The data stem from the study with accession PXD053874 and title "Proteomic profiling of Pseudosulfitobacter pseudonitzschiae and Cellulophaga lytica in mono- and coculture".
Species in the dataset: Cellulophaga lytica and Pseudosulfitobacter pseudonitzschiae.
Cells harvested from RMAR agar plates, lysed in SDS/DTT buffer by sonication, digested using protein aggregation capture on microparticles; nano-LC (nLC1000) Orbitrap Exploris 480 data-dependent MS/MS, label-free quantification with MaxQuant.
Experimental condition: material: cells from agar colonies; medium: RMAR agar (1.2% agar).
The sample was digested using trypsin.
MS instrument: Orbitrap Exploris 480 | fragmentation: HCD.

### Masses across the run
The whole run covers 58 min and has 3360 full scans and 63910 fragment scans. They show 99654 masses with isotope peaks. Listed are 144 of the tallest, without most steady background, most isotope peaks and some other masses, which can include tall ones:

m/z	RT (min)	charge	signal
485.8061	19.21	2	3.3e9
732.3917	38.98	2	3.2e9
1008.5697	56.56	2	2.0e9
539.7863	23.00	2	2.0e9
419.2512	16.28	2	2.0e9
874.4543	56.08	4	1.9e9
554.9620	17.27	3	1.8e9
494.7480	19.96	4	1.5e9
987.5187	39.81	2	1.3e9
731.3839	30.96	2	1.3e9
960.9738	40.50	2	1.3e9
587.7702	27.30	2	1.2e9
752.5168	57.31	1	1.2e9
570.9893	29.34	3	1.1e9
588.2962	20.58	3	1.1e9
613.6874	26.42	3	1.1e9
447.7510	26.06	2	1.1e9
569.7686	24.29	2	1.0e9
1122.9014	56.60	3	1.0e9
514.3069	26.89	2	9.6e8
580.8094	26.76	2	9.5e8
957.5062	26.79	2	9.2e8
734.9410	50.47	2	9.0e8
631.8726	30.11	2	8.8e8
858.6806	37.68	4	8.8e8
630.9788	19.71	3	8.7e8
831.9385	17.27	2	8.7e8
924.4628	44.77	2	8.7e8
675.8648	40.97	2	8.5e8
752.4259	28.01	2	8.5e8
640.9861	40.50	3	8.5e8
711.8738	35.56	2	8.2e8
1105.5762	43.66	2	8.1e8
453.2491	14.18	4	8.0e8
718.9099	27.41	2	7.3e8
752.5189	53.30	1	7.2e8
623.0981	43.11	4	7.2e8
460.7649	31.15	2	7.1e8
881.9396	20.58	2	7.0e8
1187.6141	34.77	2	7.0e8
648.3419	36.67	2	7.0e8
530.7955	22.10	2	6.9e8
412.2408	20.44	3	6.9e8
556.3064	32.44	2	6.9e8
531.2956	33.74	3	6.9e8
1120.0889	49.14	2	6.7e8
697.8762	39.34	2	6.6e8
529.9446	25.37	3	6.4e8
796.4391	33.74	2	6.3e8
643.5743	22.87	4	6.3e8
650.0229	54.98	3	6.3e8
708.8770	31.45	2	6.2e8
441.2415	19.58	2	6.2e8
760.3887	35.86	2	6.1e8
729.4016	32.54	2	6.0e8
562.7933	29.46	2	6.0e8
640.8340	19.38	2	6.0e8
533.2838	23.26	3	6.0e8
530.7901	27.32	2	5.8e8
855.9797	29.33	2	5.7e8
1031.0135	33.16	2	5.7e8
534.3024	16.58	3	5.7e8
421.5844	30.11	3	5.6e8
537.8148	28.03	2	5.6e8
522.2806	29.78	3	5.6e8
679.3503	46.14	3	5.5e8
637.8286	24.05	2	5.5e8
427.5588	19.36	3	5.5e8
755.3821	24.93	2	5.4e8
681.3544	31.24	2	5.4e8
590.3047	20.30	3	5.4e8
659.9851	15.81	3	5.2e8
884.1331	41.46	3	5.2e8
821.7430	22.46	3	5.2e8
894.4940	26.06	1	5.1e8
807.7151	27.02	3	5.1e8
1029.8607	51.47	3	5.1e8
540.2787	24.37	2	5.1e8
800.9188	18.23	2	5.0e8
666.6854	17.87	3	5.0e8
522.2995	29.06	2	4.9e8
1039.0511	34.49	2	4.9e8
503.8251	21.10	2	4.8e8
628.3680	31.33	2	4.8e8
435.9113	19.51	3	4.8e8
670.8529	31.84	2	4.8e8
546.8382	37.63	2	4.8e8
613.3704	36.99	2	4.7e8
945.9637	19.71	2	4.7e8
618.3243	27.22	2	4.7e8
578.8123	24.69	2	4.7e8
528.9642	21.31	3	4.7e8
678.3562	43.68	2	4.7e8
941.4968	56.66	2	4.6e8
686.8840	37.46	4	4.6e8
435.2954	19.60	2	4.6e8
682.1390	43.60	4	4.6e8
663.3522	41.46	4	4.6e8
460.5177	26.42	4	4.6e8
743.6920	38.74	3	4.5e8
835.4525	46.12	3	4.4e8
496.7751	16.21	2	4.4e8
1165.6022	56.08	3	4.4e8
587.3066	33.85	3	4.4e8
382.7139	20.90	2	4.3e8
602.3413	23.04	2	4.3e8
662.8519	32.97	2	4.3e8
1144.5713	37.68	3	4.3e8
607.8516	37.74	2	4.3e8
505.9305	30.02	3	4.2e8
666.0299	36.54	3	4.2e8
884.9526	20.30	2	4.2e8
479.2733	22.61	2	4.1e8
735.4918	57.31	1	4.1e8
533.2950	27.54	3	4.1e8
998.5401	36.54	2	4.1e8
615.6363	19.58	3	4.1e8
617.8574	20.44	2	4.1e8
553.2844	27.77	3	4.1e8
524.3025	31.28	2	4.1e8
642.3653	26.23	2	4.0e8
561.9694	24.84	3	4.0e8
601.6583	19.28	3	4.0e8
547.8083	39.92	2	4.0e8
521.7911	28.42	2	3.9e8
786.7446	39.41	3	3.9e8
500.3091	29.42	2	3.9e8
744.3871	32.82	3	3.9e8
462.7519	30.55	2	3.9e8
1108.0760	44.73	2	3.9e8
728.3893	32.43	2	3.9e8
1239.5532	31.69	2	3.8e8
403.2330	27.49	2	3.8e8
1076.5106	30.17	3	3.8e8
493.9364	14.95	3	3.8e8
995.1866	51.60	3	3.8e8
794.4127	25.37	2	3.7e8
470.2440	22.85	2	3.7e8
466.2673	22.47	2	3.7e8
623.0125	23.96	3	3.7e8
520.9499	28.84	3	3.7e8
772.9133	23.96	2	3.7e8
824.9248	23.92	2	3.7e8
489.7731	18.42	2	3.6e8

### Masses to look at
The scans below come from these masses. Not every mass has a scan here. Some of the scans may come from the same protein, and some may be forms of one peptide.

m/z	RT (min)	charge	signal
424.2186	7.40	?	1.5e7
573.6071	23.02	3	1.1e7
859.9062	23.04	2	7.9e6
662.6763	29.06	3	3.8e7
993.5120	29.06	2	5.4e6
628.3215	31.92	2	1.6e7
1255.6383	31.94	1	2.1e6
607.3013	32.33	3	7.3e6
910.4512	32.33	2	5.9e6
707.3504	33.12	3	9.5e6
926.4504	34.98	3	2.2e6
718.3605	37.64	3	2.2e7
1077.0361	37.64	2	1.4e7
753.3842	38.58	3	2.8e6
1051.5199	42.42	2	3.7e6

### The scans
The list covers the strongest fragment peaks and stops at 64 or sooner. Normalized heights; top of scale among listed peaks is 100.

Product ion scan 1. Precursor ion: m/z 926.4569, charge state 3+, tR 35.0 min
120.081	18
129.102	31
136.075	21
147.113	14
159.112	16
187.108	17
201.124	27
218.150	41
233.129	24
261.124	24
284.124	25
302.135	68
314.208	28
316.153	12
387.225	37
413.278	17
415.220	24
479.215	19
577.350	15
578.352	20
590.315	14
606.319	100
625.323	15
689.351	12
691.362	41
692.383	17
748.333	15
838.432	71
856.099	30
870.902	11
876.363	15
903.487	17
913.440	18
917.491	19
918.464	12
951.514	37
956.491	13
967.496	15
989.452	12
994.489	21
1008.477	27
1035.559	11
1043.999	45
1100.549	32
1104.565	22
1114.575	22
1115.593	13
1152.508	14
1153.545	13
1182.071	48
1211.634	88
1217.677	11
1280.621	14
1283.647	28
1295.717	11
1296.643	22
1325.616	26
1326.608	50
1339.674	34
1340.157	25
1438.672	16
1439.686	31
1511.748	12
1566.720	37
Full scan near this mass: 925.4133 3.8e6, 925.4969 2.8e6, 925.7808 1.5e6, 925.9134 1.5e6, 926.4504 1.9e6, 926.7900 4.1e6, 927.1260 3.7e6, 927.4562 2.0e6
Interpretation: VSDIYIAGHFYGDGAPYLFTKEDAK
Estimated confidence: 99%
Other contenders: none
Source protein: Saccharopine dehydrogenase [NAD(+), L-lysine-forming] (Celly_2261, F0RFV6)
Annotation:
147.11: y1
218.15: y2
590.32: y5
838.43: y7
951.51: y8
1114.58: y9
1211.63: y10
606.32: y10²⁺
1339.67: y12
1511.75: y14
1008.48: y18²⁺
1100.55: y20²⁺
1182.07: y21²⁺
187.11: b2
302.14: b3
415.22: b4
691.36: b6
956.49: b9
1438.67: b13
1566.72: b15
1044.00: b19²⁺
1280.62: b23²⁺
129.10: y1-H2O
201.12: y2-NH3
316.15: y3-NH3
284.12: b3-H2O
159.11: a2
387.23: a4
233.13: PY-CO internal
261.12: PY internal
479.22: SDIY internal
120.08: imm F
136.08: imm Y

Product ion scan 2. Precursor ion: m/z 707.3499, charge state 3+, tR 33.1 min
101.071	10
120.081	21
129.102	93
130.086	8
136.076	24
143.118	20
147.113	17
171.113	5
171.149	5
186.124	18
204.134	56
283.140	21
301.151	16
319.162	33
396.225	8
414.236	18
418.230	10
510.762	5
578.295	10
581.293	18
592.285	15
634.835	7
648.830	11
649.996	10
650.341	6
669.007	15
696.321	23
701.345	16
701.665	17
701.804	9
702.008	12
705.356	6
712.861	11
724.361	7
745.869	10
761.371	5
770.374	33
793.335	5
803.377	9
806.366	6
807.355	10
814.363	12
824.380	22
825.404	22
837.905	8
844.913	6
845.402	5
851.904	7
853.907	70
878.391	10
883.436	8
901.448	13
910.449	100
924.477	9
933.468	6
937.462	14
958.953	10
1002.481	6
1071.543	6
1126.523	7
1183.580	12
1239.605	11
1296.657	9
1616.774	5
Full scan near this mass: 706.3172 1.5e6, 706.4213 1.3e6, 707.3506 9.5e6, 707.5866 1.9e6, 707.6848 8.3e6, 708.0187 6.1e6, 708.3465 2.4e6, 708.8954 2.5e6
Interpretation: DGKLTDRFSYLQDYVDGK
Estimated confidence: 99%
Other contenders: none
Source protein: Saccharopine dehydrogenase [NAD(+), L-lysine-forming] (Celly_2261, F0RFV6)
Annotation:
147.11: y1
204.13: y2
319.16: y3
418.23: y4
581.29: y5
696.32: y6
824.38: y7
937.46: y8
745.87: y12²⁺
803.38: y13²⁺
853.91: y14²⁺
910.45: y15²⁺
650.00: y16³⁺
669.01: y17³⁺
301.15: b3
414.24: b4
933.47: b8
510.76: b9²⁺
1183.58: b10
592.29: b10²⁺
1296.66: b11
648.83: b11²⁺
712.86: b12²⁺
770.37: b13²⁺
851.90: b14²⁺
901.45: b15²⁺
958.95: b16²⁺
129.10: y1-H2O
130.09: y1-NH3
186.12: y2-H2O
806.37: y7-H2O
807.36: y7-NH3
845.40: y14-NH3²⁺
283.14: b3-H2O
396.23: b4-H2O
761.37: b13-H2O²⁺
701.35: prec-H2O³⁺
701.67: prec-NH3³⁺
101.07: imm Q
120.08: imm F
136.08: imm Y

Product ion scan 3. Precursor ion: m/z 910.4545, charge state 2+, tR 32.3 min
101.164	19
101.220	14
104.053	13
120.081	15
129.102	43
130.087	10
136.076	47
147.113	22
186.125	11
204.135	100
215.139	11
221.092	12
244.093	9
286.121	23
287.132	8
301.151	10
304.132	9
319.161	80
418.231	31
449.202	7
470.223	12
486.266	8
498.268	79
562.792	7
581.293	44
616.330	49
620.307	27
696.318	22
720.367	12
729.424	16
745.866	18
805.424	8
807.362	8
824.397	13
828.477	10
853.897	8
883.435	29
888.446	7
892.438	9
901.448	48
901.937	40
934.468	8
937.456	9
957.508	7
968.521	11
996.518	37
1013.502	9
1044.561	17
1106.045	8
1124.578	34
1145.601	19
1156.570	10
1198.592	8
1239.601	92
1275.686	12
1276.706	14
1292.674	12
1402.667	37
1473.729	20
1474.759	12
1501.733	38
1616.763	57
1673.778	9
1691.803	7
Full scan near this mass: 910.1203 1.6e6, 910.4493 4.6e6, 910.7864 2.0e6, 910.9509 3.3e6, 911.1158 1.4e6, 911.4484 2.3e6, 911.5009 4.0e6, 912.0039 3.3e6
Against scan 2, the neutral mass is about 300.13 Da lighter. Recurring here: that scan's y2, y3, y4, y5, y6, y8, y12²⁺ and y14²⁺. Moved by the same mass, divided by the ion's charge: that scan's b10 to 883.44 (b7 here), b11 to 996.52 (b8 here), b12²⁺ to 562.79 (b9²⁺ here), b13²⁺ to 620.31 (b10²⁺ here).
Interpretation: LTDRFSYLQDYVDGK
Estimated confidence: 90%
Other contenders: none
Source protein: Saccharopine dehydrogenase [NAD(+), L-lysine-forming] (Celly_2261, F0RFV6)
Annotation:
147.11: y1
204.14: y2
319.16: y3
418.23: y4
581.29: y5
696.32: y6
937.46: y8
745.87: y12²⁺
853.90: y14²⁺
215.14: b2
486.27: b4
720.37: b6
883.44: b7
996.52: b8
1124.58: b9
562.79: b9²⁺
1239.60: b10
620.31: b10²⁺
1402.67: b11
1501.73: b12
1616.76: b13
1673.78: b14
129.10: y1-H2O
130.09: y1-NH3
186.13: y2-H2O
301.15: y3-H2O
807.36: y7-NH3
968.52: a8
1473.73: a12
901.45: prec-H2O²⁺
901.94: prec-NH3²⁺
244.09: QD internal
120.08: imm F
136.08: imm Y

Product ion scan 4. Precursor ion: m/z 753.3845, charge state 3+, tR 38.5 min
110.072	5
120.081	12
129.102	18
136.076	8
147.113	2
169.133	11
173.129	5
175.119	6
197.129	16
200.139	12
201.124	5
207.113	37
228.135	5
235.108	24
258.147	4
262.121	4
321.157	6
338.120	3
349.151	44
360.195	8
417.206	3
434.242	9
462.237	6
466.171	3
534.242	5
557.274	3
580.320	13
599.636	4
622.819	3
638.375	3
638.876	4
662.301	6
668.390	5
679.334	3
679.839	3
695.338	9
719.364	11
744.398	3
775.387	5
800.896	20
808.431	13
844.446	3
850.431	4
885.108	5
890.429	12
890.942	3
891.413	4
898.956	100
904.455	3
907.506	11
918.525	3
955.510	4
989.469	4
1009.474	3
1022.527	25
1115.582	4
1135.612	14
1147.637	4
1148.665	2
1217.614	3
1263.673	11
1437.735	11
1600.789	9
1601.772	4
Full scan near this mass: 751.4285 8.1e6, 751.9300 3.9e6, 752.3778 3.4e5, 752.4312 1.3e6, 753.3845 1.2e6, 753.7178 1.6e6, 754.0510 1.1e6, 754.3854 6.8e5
Interpretation: SFNIPVYC[+71.0371]QIDVLDYNKR
Estimated confidence: 90%
Other contenders: none
Source protein: Saccharopine dehydrogenase [NAD(+), L-lysine-forming] (Celly_2261, F0RFV6)
Annotation:
175.12: y1
580.32: y4
808.43: y6
907.51: y7
1022.53: y8
1135.61: y9
1263.67: y10
1437.74: y11
719.36: y11²⁺
1600.79: y12
800.90: y12²⁺
850.43: y13²⁺
898.96: y14²⁺
955.51: y15²⁺
235.11: b2
349.15: b3
462.24: b4
207.11: a2
321.16: a3
434.24: a4
169.13: PV-CO internal
197.13: PV internal
200.14: NI-CO internal
228.14: NI internal
262.12: FN internal
338.12: YC[+71.0371] internal
360.20: PVY internal
534.24: PVYC[+71.0371] internal
662.30: PVYC[+71.0371]Q internal
775.39: PVYC[+71.0371]QI internal
120.08: imm F
136.08: imm Y

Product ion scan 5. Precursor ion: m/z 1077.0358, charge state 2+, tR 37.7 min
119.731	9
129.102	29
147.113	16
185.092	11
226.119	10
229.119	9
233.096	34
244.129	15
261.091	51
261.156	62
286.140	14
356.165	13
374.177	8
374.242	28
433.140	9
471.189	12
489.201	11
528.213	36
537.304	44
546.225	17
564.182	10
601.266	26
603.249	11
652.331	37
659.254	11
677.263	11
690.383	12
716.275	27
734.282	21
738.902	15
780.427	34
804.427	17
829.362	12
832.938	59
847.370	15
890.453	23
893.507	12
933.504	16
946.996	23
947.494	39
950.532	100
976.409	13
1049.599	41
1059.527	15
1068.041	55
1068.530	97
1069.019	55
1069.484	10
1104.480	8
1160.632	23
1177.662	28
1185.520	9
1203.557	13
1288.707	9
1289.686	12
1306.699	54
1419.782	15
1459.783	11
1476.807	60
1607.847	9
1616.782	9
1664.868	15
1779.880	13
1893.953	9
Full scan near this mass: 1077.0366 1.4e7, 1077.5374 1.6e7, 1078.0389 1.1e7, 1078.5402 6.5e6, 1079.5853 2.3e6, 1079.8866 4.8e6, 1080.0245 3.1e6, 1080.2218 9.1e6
Interpretation: EMLDGMGLEQVGLKDYLNK
Estimated confidence: 99%
Other contenders: none
Source protein: Saccharopine dehydrogenase [NAD(+), L-lysine-forming] (Celly_2261, F0RFV6)
Annotation:
147.11: y1
261.16: y2
374.24: y3
537.30: y4
652.33: y5
780.43: y6
893.51: y7
950.53: y8
1049.60: y9
1177.66: y10
1306.70: y11
1419.78: y12
1476.81: y13
738.90: y13²⁺
1607.85: y14
804.43: y14²⁺
1664.87: y15
832.94: y15²⁺
1779.88: y16
890.45: y16²⁺
947.00: y17²⁺
261.09: b2
374.18: b3
489.20: b4
546.23: b5
677.26: b6
734.28: b7
847.37: b8
976.41: b9
1104.48: b10
1616.78: b15
129.10: y1-H2O
244.13: y2-NH3
933.50: y8-NH3
1160.63: y10-NH3
1289.69: y11-NH3
1459.78: y13-NH3
356.17: b3-H2O
471.19: b4-H2O
528.21: b5-H2O
659.25: b6-H2O
716.28: b7-H2O
829.36: b8-H2O
1185.52: b11-H2O
233.10: a2
1068.04: prec-H2O²⁺
1068.53: prec-NH3²⁺
229.12: LD internal
286.14: LDG internal
947.49: y17²⁺ 13C

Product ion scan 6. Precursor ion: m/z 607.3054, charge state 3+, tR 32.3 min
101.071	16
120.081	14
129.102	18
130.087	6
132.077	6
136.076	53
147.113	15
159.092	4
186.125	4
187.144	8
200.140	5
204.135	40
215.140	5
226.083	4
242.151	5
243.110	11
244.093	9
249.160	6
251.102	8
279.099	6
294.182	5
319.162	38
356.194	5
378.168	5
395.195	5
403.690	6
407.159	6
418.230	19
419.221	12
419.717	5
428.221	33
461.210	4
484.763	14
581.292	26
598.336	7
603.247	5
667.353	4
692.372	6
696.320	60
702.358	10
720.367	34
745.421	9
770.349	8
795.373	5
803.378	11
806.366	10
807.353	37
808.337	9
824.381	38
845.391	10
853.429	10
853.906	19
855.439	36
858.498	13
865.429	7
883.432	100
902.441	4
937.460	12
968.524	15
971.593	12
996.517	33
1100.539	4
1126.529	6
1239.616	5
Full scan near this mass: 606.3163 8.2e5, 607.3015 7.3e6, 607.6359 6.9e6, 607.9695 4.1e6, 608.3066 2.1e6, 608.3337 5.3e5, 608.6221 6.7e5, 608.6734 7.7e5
The same neutral mass as scan 3, in a different charge state and at about the same time. Recurring here: scan 3's y1, y2, y3, y4, y5, y6, y8 and y14²⁺.
Interpretation: LTDRFSYLQDYVDGK
Estimated confidence: 90%
Other contenders: none
Source protein: Saccharopine dehydrogenase [NAD(+), L-lysine-forming] (Celly_2261, F0RFV6)
Annotation:
147.11: y1
204.14: y2
319.16: y3
418.23: y4
581.29: y5
696.32: y6
824.38: y7
937.46: y8
803.38: y13²⁺
853.91: y14²⁺
215.14: b2
720.37: b6
883.43: b7
996.52: b8
129.10: y1-H2O
130.09: y1-NH3
186.13: y2-H2O
806.37: y7-H2O
807.35: y7-NH3
403.69: y7-H2O²⁺
845.39: y14-NH3²⁺
702.36: b6-H2O
865.43: b7-H2O
187.14: a2
692.37: a6
855.44: a7
968.52: a8
242.15: LQ internal
244.09: QD internal
251.10: SY internal
279.10: DY internal
378.17: DYV internal
407.16: QDY internal
101.07: imm Q
120.08: imm F
136.08: imm Y

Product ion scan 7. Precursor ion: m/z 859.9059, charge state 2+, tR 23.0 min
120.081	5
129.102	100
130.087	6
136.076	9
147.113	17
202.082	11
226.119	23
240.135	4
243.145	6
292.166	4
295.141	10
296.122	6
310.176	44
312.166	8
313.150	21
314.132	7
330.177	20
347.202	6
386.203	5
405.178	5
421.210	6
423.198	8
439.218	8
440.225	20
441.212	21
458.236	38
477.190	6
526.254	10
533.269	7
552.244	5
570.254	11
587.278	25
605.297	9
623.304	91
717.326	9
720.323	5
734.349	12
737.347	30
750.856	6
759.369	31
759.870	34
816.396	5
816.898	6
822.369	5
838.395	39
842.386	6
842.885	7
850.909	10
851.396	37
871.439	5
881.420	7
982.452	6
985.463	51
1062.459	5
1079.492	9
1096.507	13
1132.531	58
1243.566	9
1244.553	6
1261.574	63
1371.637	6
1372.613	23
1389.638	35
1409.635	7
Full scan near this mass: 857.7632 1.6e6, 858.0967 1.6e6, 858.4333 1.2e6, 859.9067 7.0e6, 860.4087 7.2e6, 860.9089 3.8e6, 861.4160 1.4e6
Interpretation: SNKQEFFTNPSEYK
Estimated confidence: 99%
Other contenders: none
Source protein: Saccharopine dehydrogenase [NAD(+), L-lysine-forming] (Celly_2261, F0RFV6)
Annotation:
147.11: y1
310.18: y2
439.22: y3
526.25: y4
623.30: y5
737.35: y6
838.40: y7
985.46: y8
1132.53: y9
1261.57: y10
1389.64: y11
759.37: y12²⁺
816.40: y13²⁺
202.08: b2
330.18: b3
458.24: b4
587.28: b5
734.35: b6
881.42: b7
441.21: b7²⁺
1096.51: b9
1409.64: b12
129.10: y1-H2O
130.09: y1-NH3
292.17: y2-H2O
421.21: y3-H2O
605.30: y5-H2O
720.32: y6-NH3
1243.57: y10-H2O
1244.55: y10-NH3
1372.61: y11-NH3
750.86: y12-NH3²⁺
312.17: b3-H2O
313.15: b3-NH3
440.23: b4-H2O
570.25: b5-NH3
717.33: b6-NH3
851.40: prec-NH3²⁺
243.15: NK internal
296.12: PSE-H2O internal
314.13: PSE internal
386.20: KQE internal
405.18: QEF internal
533.27: KQEF internal
552.24: QEFF internal
120.08: imm F
136.08: imm Y
759.87: y12²⁺ 13C
816.90: y13²⁺ 13C

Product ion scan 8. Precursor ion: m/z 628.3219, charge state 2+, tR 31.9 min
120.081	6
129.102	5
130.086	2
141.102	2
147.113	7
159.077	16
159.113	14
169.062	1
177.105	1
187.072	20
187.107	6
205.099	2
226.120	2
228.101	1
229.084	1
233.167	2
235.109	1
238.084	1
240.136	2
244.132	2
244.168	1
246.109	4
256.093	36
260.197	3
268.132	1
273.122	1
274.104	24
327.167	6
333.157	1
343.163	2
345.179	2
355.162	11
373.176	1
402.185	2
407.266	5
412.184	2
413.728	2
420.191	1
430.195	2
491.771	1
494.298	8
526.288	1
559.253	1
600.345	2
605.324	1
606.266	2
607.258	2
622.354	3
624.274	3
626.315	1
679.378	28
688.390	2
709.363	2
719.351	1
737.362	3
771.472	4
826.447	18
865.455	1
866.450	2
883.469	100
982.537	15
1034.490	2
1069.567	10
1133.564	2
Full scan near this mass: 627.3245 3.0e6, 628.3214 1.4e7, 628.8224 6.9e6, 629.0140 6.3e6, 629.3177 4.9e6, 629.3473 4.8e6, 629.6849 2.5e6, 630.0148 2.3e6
Interpretation: DASVGFGQSFIK
Estimated confidence: 99%
Other contenders: none
Source protein: Saccharopine dehydrogenase [NAD(+), L-lysine-forming] (Celly_2261, F0RFV6)
Annotation:
147.11: y1
260.20: y2
407.27: y3
494.30: y4
622.35: y5
679.38: y6
826.45: y7
413.73: y7²⁺
883.47: y8
982.54: y9
491.77: y9²⁺
1069.57: y10
187.07: b2
274.10: b3
373.18: b4
430.20: b5
129.10: y1-H2O
130.09: y1-NH3
605.32: y5-NH3
865.46: y8-H2O
866.45: y8-NH3
526.29: y10-H2O²⁺
169.06: b2-H2O
256.09: b3-H2O
355.16: b4-H2O
412.18: b5-H2O
559.25: b6-H2O
159.08: a2
246.11: a3
345.18: a4
159.11: SV-CO internal
177.11: GF-CO internal
187.11: SV internal
205.10: GF internal
226.12: SVG-H2O internal
235.11: SF internal
244.13: SVG internal
273.12: GQS internal
333.16: FGQ internal
420.19: FGQS internal
120.08: imm F

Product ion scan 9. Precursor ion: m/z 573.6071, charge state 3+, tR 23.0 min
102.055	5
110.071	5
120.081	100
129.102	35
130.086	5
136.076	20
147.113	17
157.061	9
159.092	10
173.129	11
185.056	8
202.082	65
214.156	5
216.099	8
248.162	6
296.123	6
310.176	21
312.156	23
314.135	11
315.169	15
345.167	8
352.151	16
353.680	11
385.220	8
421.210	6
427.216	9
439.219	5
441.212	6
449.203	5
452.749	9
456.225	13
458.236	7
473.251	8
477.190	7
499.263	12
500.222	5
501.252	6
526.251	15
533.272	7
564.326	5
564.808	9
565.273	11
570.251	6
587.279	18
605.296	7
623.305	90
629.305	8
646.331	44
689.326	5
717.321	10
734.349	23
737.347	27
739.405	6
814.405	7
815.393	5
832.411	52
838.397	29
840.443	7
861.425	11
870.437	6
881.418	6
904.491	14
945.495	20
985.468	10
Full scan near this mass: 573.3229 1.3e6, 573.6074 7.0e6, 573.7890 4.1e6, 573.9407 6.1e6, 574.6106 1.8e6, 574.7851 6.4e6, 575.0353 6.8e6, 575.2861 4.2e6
Same neutral mass as scan 7, at another charge and at about the same time. Recurring here: that scan's y1, y2, y3, y4, y5, y6, y7 and y8.
Interpretation: SNKQEFFTNPSEYK
Estimated confidence: 99%
Other contenders: none
Source protein: Saccharopine dehydrogenase [NAD(+), L-lysine-forming] (Celly_2261, F0RFV6)
Annotation:
147.11: y1
310.18: y2
439.22: y3
526.25: y4
623.31: y5
312.16: y5²⁺
737.35: y6
838.40: y7
985.47: y8
202.08: b2
458.24: b4
587.28: b5
734.35: b6
881.42: b7
441.21: b7²⁺
129.10: y1-H2O
130.09: y1-NH3
421.21: y3-H2O
605.30: y5-H2O
185.06: b2-NH3
570.25: b5-NH3
717.32: b6-NH3
216.10: TN internal
296.12: PSE-H2O internal
314.14: PSE internal
533.27: KQEF internal
102.06: imm E
120.08: imm F
136.08: imm Y
Likely also present: SNLWFNHTK, charge 2, m/z 573.79; its peaks: y2 248.16, b3 315.17, y3 385.22, y4 499.26, y5 646.33, y6 832.41, y7 945.50

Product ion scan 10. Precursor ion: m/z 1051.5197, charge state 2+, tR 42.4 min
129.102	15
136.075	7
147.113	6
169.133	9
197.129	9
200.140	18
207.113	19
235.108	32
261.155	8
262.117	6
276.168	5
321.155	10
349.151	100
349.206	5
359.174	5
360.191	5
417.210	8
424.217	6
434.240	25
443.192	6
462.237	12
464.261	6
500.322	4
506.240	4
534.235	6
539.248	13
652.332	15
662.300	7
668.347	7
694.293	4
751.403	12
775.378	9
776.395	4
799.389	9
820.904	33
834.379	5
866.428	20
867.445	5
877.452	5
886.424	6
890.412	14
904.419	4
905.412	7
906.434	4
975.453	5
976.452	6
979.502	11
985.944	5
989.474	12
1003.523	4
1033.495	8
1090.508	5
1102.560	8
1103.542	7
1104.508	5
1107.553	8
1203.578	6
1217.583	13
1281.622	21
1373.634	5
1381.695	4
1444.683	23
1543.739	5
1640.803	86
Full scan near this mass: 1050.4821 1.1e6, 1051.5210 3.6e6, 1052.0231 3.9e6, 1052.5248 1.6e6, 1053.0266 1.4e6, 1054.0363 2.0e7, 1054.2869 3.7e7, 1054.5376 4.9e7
Against scan 4, this peptide measures about 156.11 Da lighter. Recurring here: that scan's b2, b3 and b4. Moved by the same mass: that scan's y4 to 424.22 (y3 here), y6 to 652.33 (y5 here), y7 to 751.40 (y6 here), y8 to 866.43 (y7 here), y9 to 979.50 (y8 here).
Interpretation: SFNIPVYC[+71.0371]QIDVLDYNK
Estimated confidence: 90%
Other contenders: none
Source protein: Saccharopine dehydrogenase [NAD(+), L-lysine-forming] (Celly_2261, F0RFV6)
Annotation:
147.11: y1
261.16: y2
424.22: y3
539.25: y4
652.33: y5
751.40: y6
866.43: y7
979.50: y8
1107.55: y9
1281.62: y10
1444.68: y11
1543.74: y12
1640.80: y13
820.90: y13²⁺
877.45: y14²⁺
235.11: b2
349.15: b3
462.24: b4
129.10: y1-H2O
207.11: a2
321.16: a3
434.24: a4
169.13: PV-CO internal
197.13: PV internal
262.12: FN internal
360.19: PVY internal
534.24: PVYC[+71.0371] internal
662.30: PVYC[+71.0371]Q internal
775.38: PVYC[+71.0371]QI internal
136.08: imm Y

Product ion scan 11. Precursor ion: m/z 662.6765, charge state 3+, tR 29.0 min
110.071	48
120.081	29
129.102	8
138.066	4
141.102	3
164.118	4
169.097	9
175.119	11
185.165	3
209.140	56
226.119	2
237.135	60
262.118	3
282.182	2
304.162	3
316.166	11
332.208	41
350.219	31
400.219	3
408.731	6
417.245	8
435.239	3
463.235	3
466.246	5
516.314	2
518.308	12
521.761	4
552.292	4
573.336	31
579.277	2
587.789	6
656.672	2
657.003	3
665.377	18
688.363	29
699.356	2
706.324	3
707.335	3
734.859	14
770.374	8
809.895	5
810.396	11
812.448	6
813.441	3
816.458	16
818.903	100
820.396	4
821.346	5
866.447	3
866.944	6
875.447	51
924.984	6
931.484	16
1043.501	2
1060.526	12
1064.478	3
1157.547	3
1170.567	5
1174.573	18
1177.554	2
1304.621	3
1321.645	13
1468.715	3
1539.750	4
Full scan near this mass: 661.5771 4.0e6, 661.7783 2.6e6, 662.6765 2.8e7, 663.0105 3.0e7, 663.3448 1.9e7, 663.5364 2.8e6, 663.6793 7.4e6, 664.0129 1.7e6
Interpretation: HVIPAFFNEDKDGVLER
Estimated confidence: 99%
Other contenders: none
Source protein: Saccharopine dehydrogenase [NAD(+), L-lysine-forming] (Celly_2261, F0RFV6)
Annotation:
175.12: y1
304.16: y2
417.25: y3
516.31: y4
573.34: y5
688.36: y6
816.46: y7
408.73: y7²⁺
931.48: y8
466.25: y8²⁺
1060.53: y9
1174.57: y10
587.79: y10²⁺
1321.65: y11
1468.72: y12
734.86: y12²⁺
1539.75: y13
770.37: y13²⁺
818.90: y14²⁺
875.45: y15²⁺
924.98: y16²⁺
237.14: b2
350.22: b3
518.31: b5
665.38: b6
812.45: b7
1170.57: b10
400.22: y3-NH3
1043.50: y9-NH3
521.76: y9-H2O²⁺
1157.55: y10-NH3
579.28: y10-NH3²⁺
1304.62: y11-NH3
809.90: y14-H2O²⁺
810.40: y14-NH3²⁺
866.45: y15-H2O²⁺
332.21: b3-H2O
209.14: a2
656.67: prec-H2O³⁺
657.00: prec-NH3³⁺
141.10: PA-CO internal
169.10: PA internal
262.12: FN internal
282.18: IPA internal
316.17: PAF internal
463.24: PAFF internal
706.32: PAFFNE internal
110.07: imm H
120.08: imm F

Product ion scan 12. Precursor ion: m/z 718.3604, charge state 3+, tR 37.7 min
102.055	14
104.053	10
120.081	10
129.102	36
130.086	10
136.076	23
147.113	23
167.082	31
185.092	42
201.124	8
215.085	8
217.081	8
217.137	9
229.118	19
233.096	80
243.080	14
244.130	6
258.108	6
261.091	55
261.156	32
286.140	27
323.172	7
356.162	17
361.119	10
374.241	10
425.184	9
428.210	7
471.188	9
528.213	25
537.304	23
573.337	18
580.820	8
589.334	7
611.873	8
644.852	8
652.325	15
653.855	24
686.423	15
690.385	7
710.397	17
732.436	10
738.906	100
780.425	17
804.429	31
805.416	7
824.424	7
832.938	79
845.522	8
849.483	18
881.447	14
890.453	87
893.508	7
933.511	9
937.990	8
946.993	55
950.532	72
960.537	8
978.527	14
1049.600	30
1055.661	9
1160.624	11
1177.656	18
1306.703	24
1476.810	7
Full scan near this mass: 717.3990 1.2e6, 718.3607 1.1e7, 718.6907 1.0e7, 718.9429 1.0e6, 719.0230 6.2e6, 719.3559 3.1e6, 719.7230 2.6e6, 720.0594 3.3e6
Same neutral mass as scan 5, in a different charge state and at about the same time. Recurring here: scan 5's y10, y11, y13, y13²⁺, y14²⁺, y15²⁺, y16²⁺ and y17²⁺.
Interpretation: EMLDGMGLEQVGLKDYLNK
Estimated confidence: 99%
Other contenders: none
Source protein: Saccharopine dehydrogenase [NAD(+), L-lysine-forming] (Celly_2261, F0RFV6)
Annotation:
147.11: y1
261.16: y2
374.24: y3
537.30: y4
652.33: y5
780.43: y6
893.51: y7
950.53: y8
1049.60: y9
1177.66: y10
589.33: y10²⁺
1306.70: y11
653.86: y11²⁺
710.40: y12²⁺
1476.81: y13
738.91: y13²⁺
804.43: y14²⁺
832.94: y15²⁺
890.45: y16²⁺
946.99: y17²⁺
261.09: b2
129.10: y1-H2O
130.09: y1-NH3
244.13: y2-NH3
933.51: y8-NH3
1160.62: y10-NH3
580.82: y10-NH3²⁺
644.85: y11-H2O²⁺
824.42: y15-NH3²⁺
881.45: y16-H2O²⁺
937.99: y17-H2O²⁺
243.08: b2-H2O
356.16: b3-H2O
471.19: b4-H2O
528.21: b5-H2O
102.06: a1
233.10: a2
201.12: LD-CO internal
229.12: LD internal
258.11: EQ internal
286.14: LDG internal
361.12: DGMG internal
104.05: imm M
136.08: imm Y
Likely also present: LKELTFIDSEEYLNQAIK, charge 3, m/z 718.72; its peaks: y5 573.34, y6 686.42, y7 849.48, b8 960.54, y8 978.53

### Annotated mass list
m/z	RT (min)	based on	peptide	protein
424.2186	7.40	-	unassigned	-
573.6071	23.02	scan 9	SNKQEFFTNPSEYK	Saccharopine dehydrogenase [NAD(+), L-lysine-forming] (F0RFV6)
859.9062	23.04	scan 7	SNKQEFFTNPSEYK	Saccharopine dehydrogenase [NAD(+), L-lysine-forming] (F0RFV6)
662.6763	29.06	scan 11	HVIPAFFNEDKDGVLER	Saccharopine dehydrogenase [NAD(+), L-lysine-forming] (F0RFV6)
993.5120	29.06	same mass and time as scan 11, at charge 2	HVIPAFFNEDKDGVLER	Saccharopine dehydrogenase [NAD(+), L-lysine-forming] (F0RFV6)
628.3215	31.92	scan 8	DASVGFGQSFIK	Saccharopine dehydrogenase [NAD(+), L-lysine-forming] (F0RFV6)
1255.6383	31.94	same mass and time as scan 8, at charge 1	DASVGFGQSFIK	Saccharopine dehydrogenase [NAD(+), L-lysine-forming] (F0RFV6)
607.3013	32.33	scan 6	LTDRFSYLQDYVDGK	Saccharopine dehydrogenase [NAD(+), L-lysine-forming] (F0RFV6)
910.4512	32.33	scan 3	LTDRFSYLQDYVDGK	Saccharopine dehydrogenase [NAD(+), L-lysine-forming] (F0RFV6)
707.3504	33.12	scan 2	DGKLTDRFSYLQDYVDGK	Saccharopine dehydrogenase [NAD(+), L-lysine-forming] (F0RFV6)
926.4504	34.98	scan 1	VSDIYIAGHFYGDGAPYLFTKEDAK	Saccharopine dehydrogenase [NAD(+), L-lysine-forming] (F0RFV6)
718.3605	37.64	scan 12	EMLDGMGLEQVGLKDYLNK	Saccharopine dehydrogenase [NAD(+), L-lysine-forming] (F0RFV6)
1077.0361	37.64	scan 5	EMLDGMGLEQVGLKDYLNK	Saccharopine dehydrogenase [NAD(+), L-lysine-forming] (F0RFV6)
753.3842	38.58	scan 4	SFNIPVYC[+71.0371]QIDVLDYNKR	Saccharopine dehydrogenase [NAD(+), L-lysine-forming] (F0RFV6)
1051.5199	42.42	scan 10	SFNIPVYC[+71.0371]QIDVLDYNK	Saccharopine dehydrogenase [NAD(+), L-lysine-forming] (F0RFV6)

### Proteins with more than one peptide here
- Scans 1, 2, 3, 4, 5, 6, 7, 8, 9, 10, 11 and 12: 9 peptides of Saccharopine dehydrogenase [NAD(+), L-lysine-forming] (Celly_2261, F0RFV6). These scans cover residues 194-230, 236-249, 258-282, 349-377 and 383-400 of its 400 residues.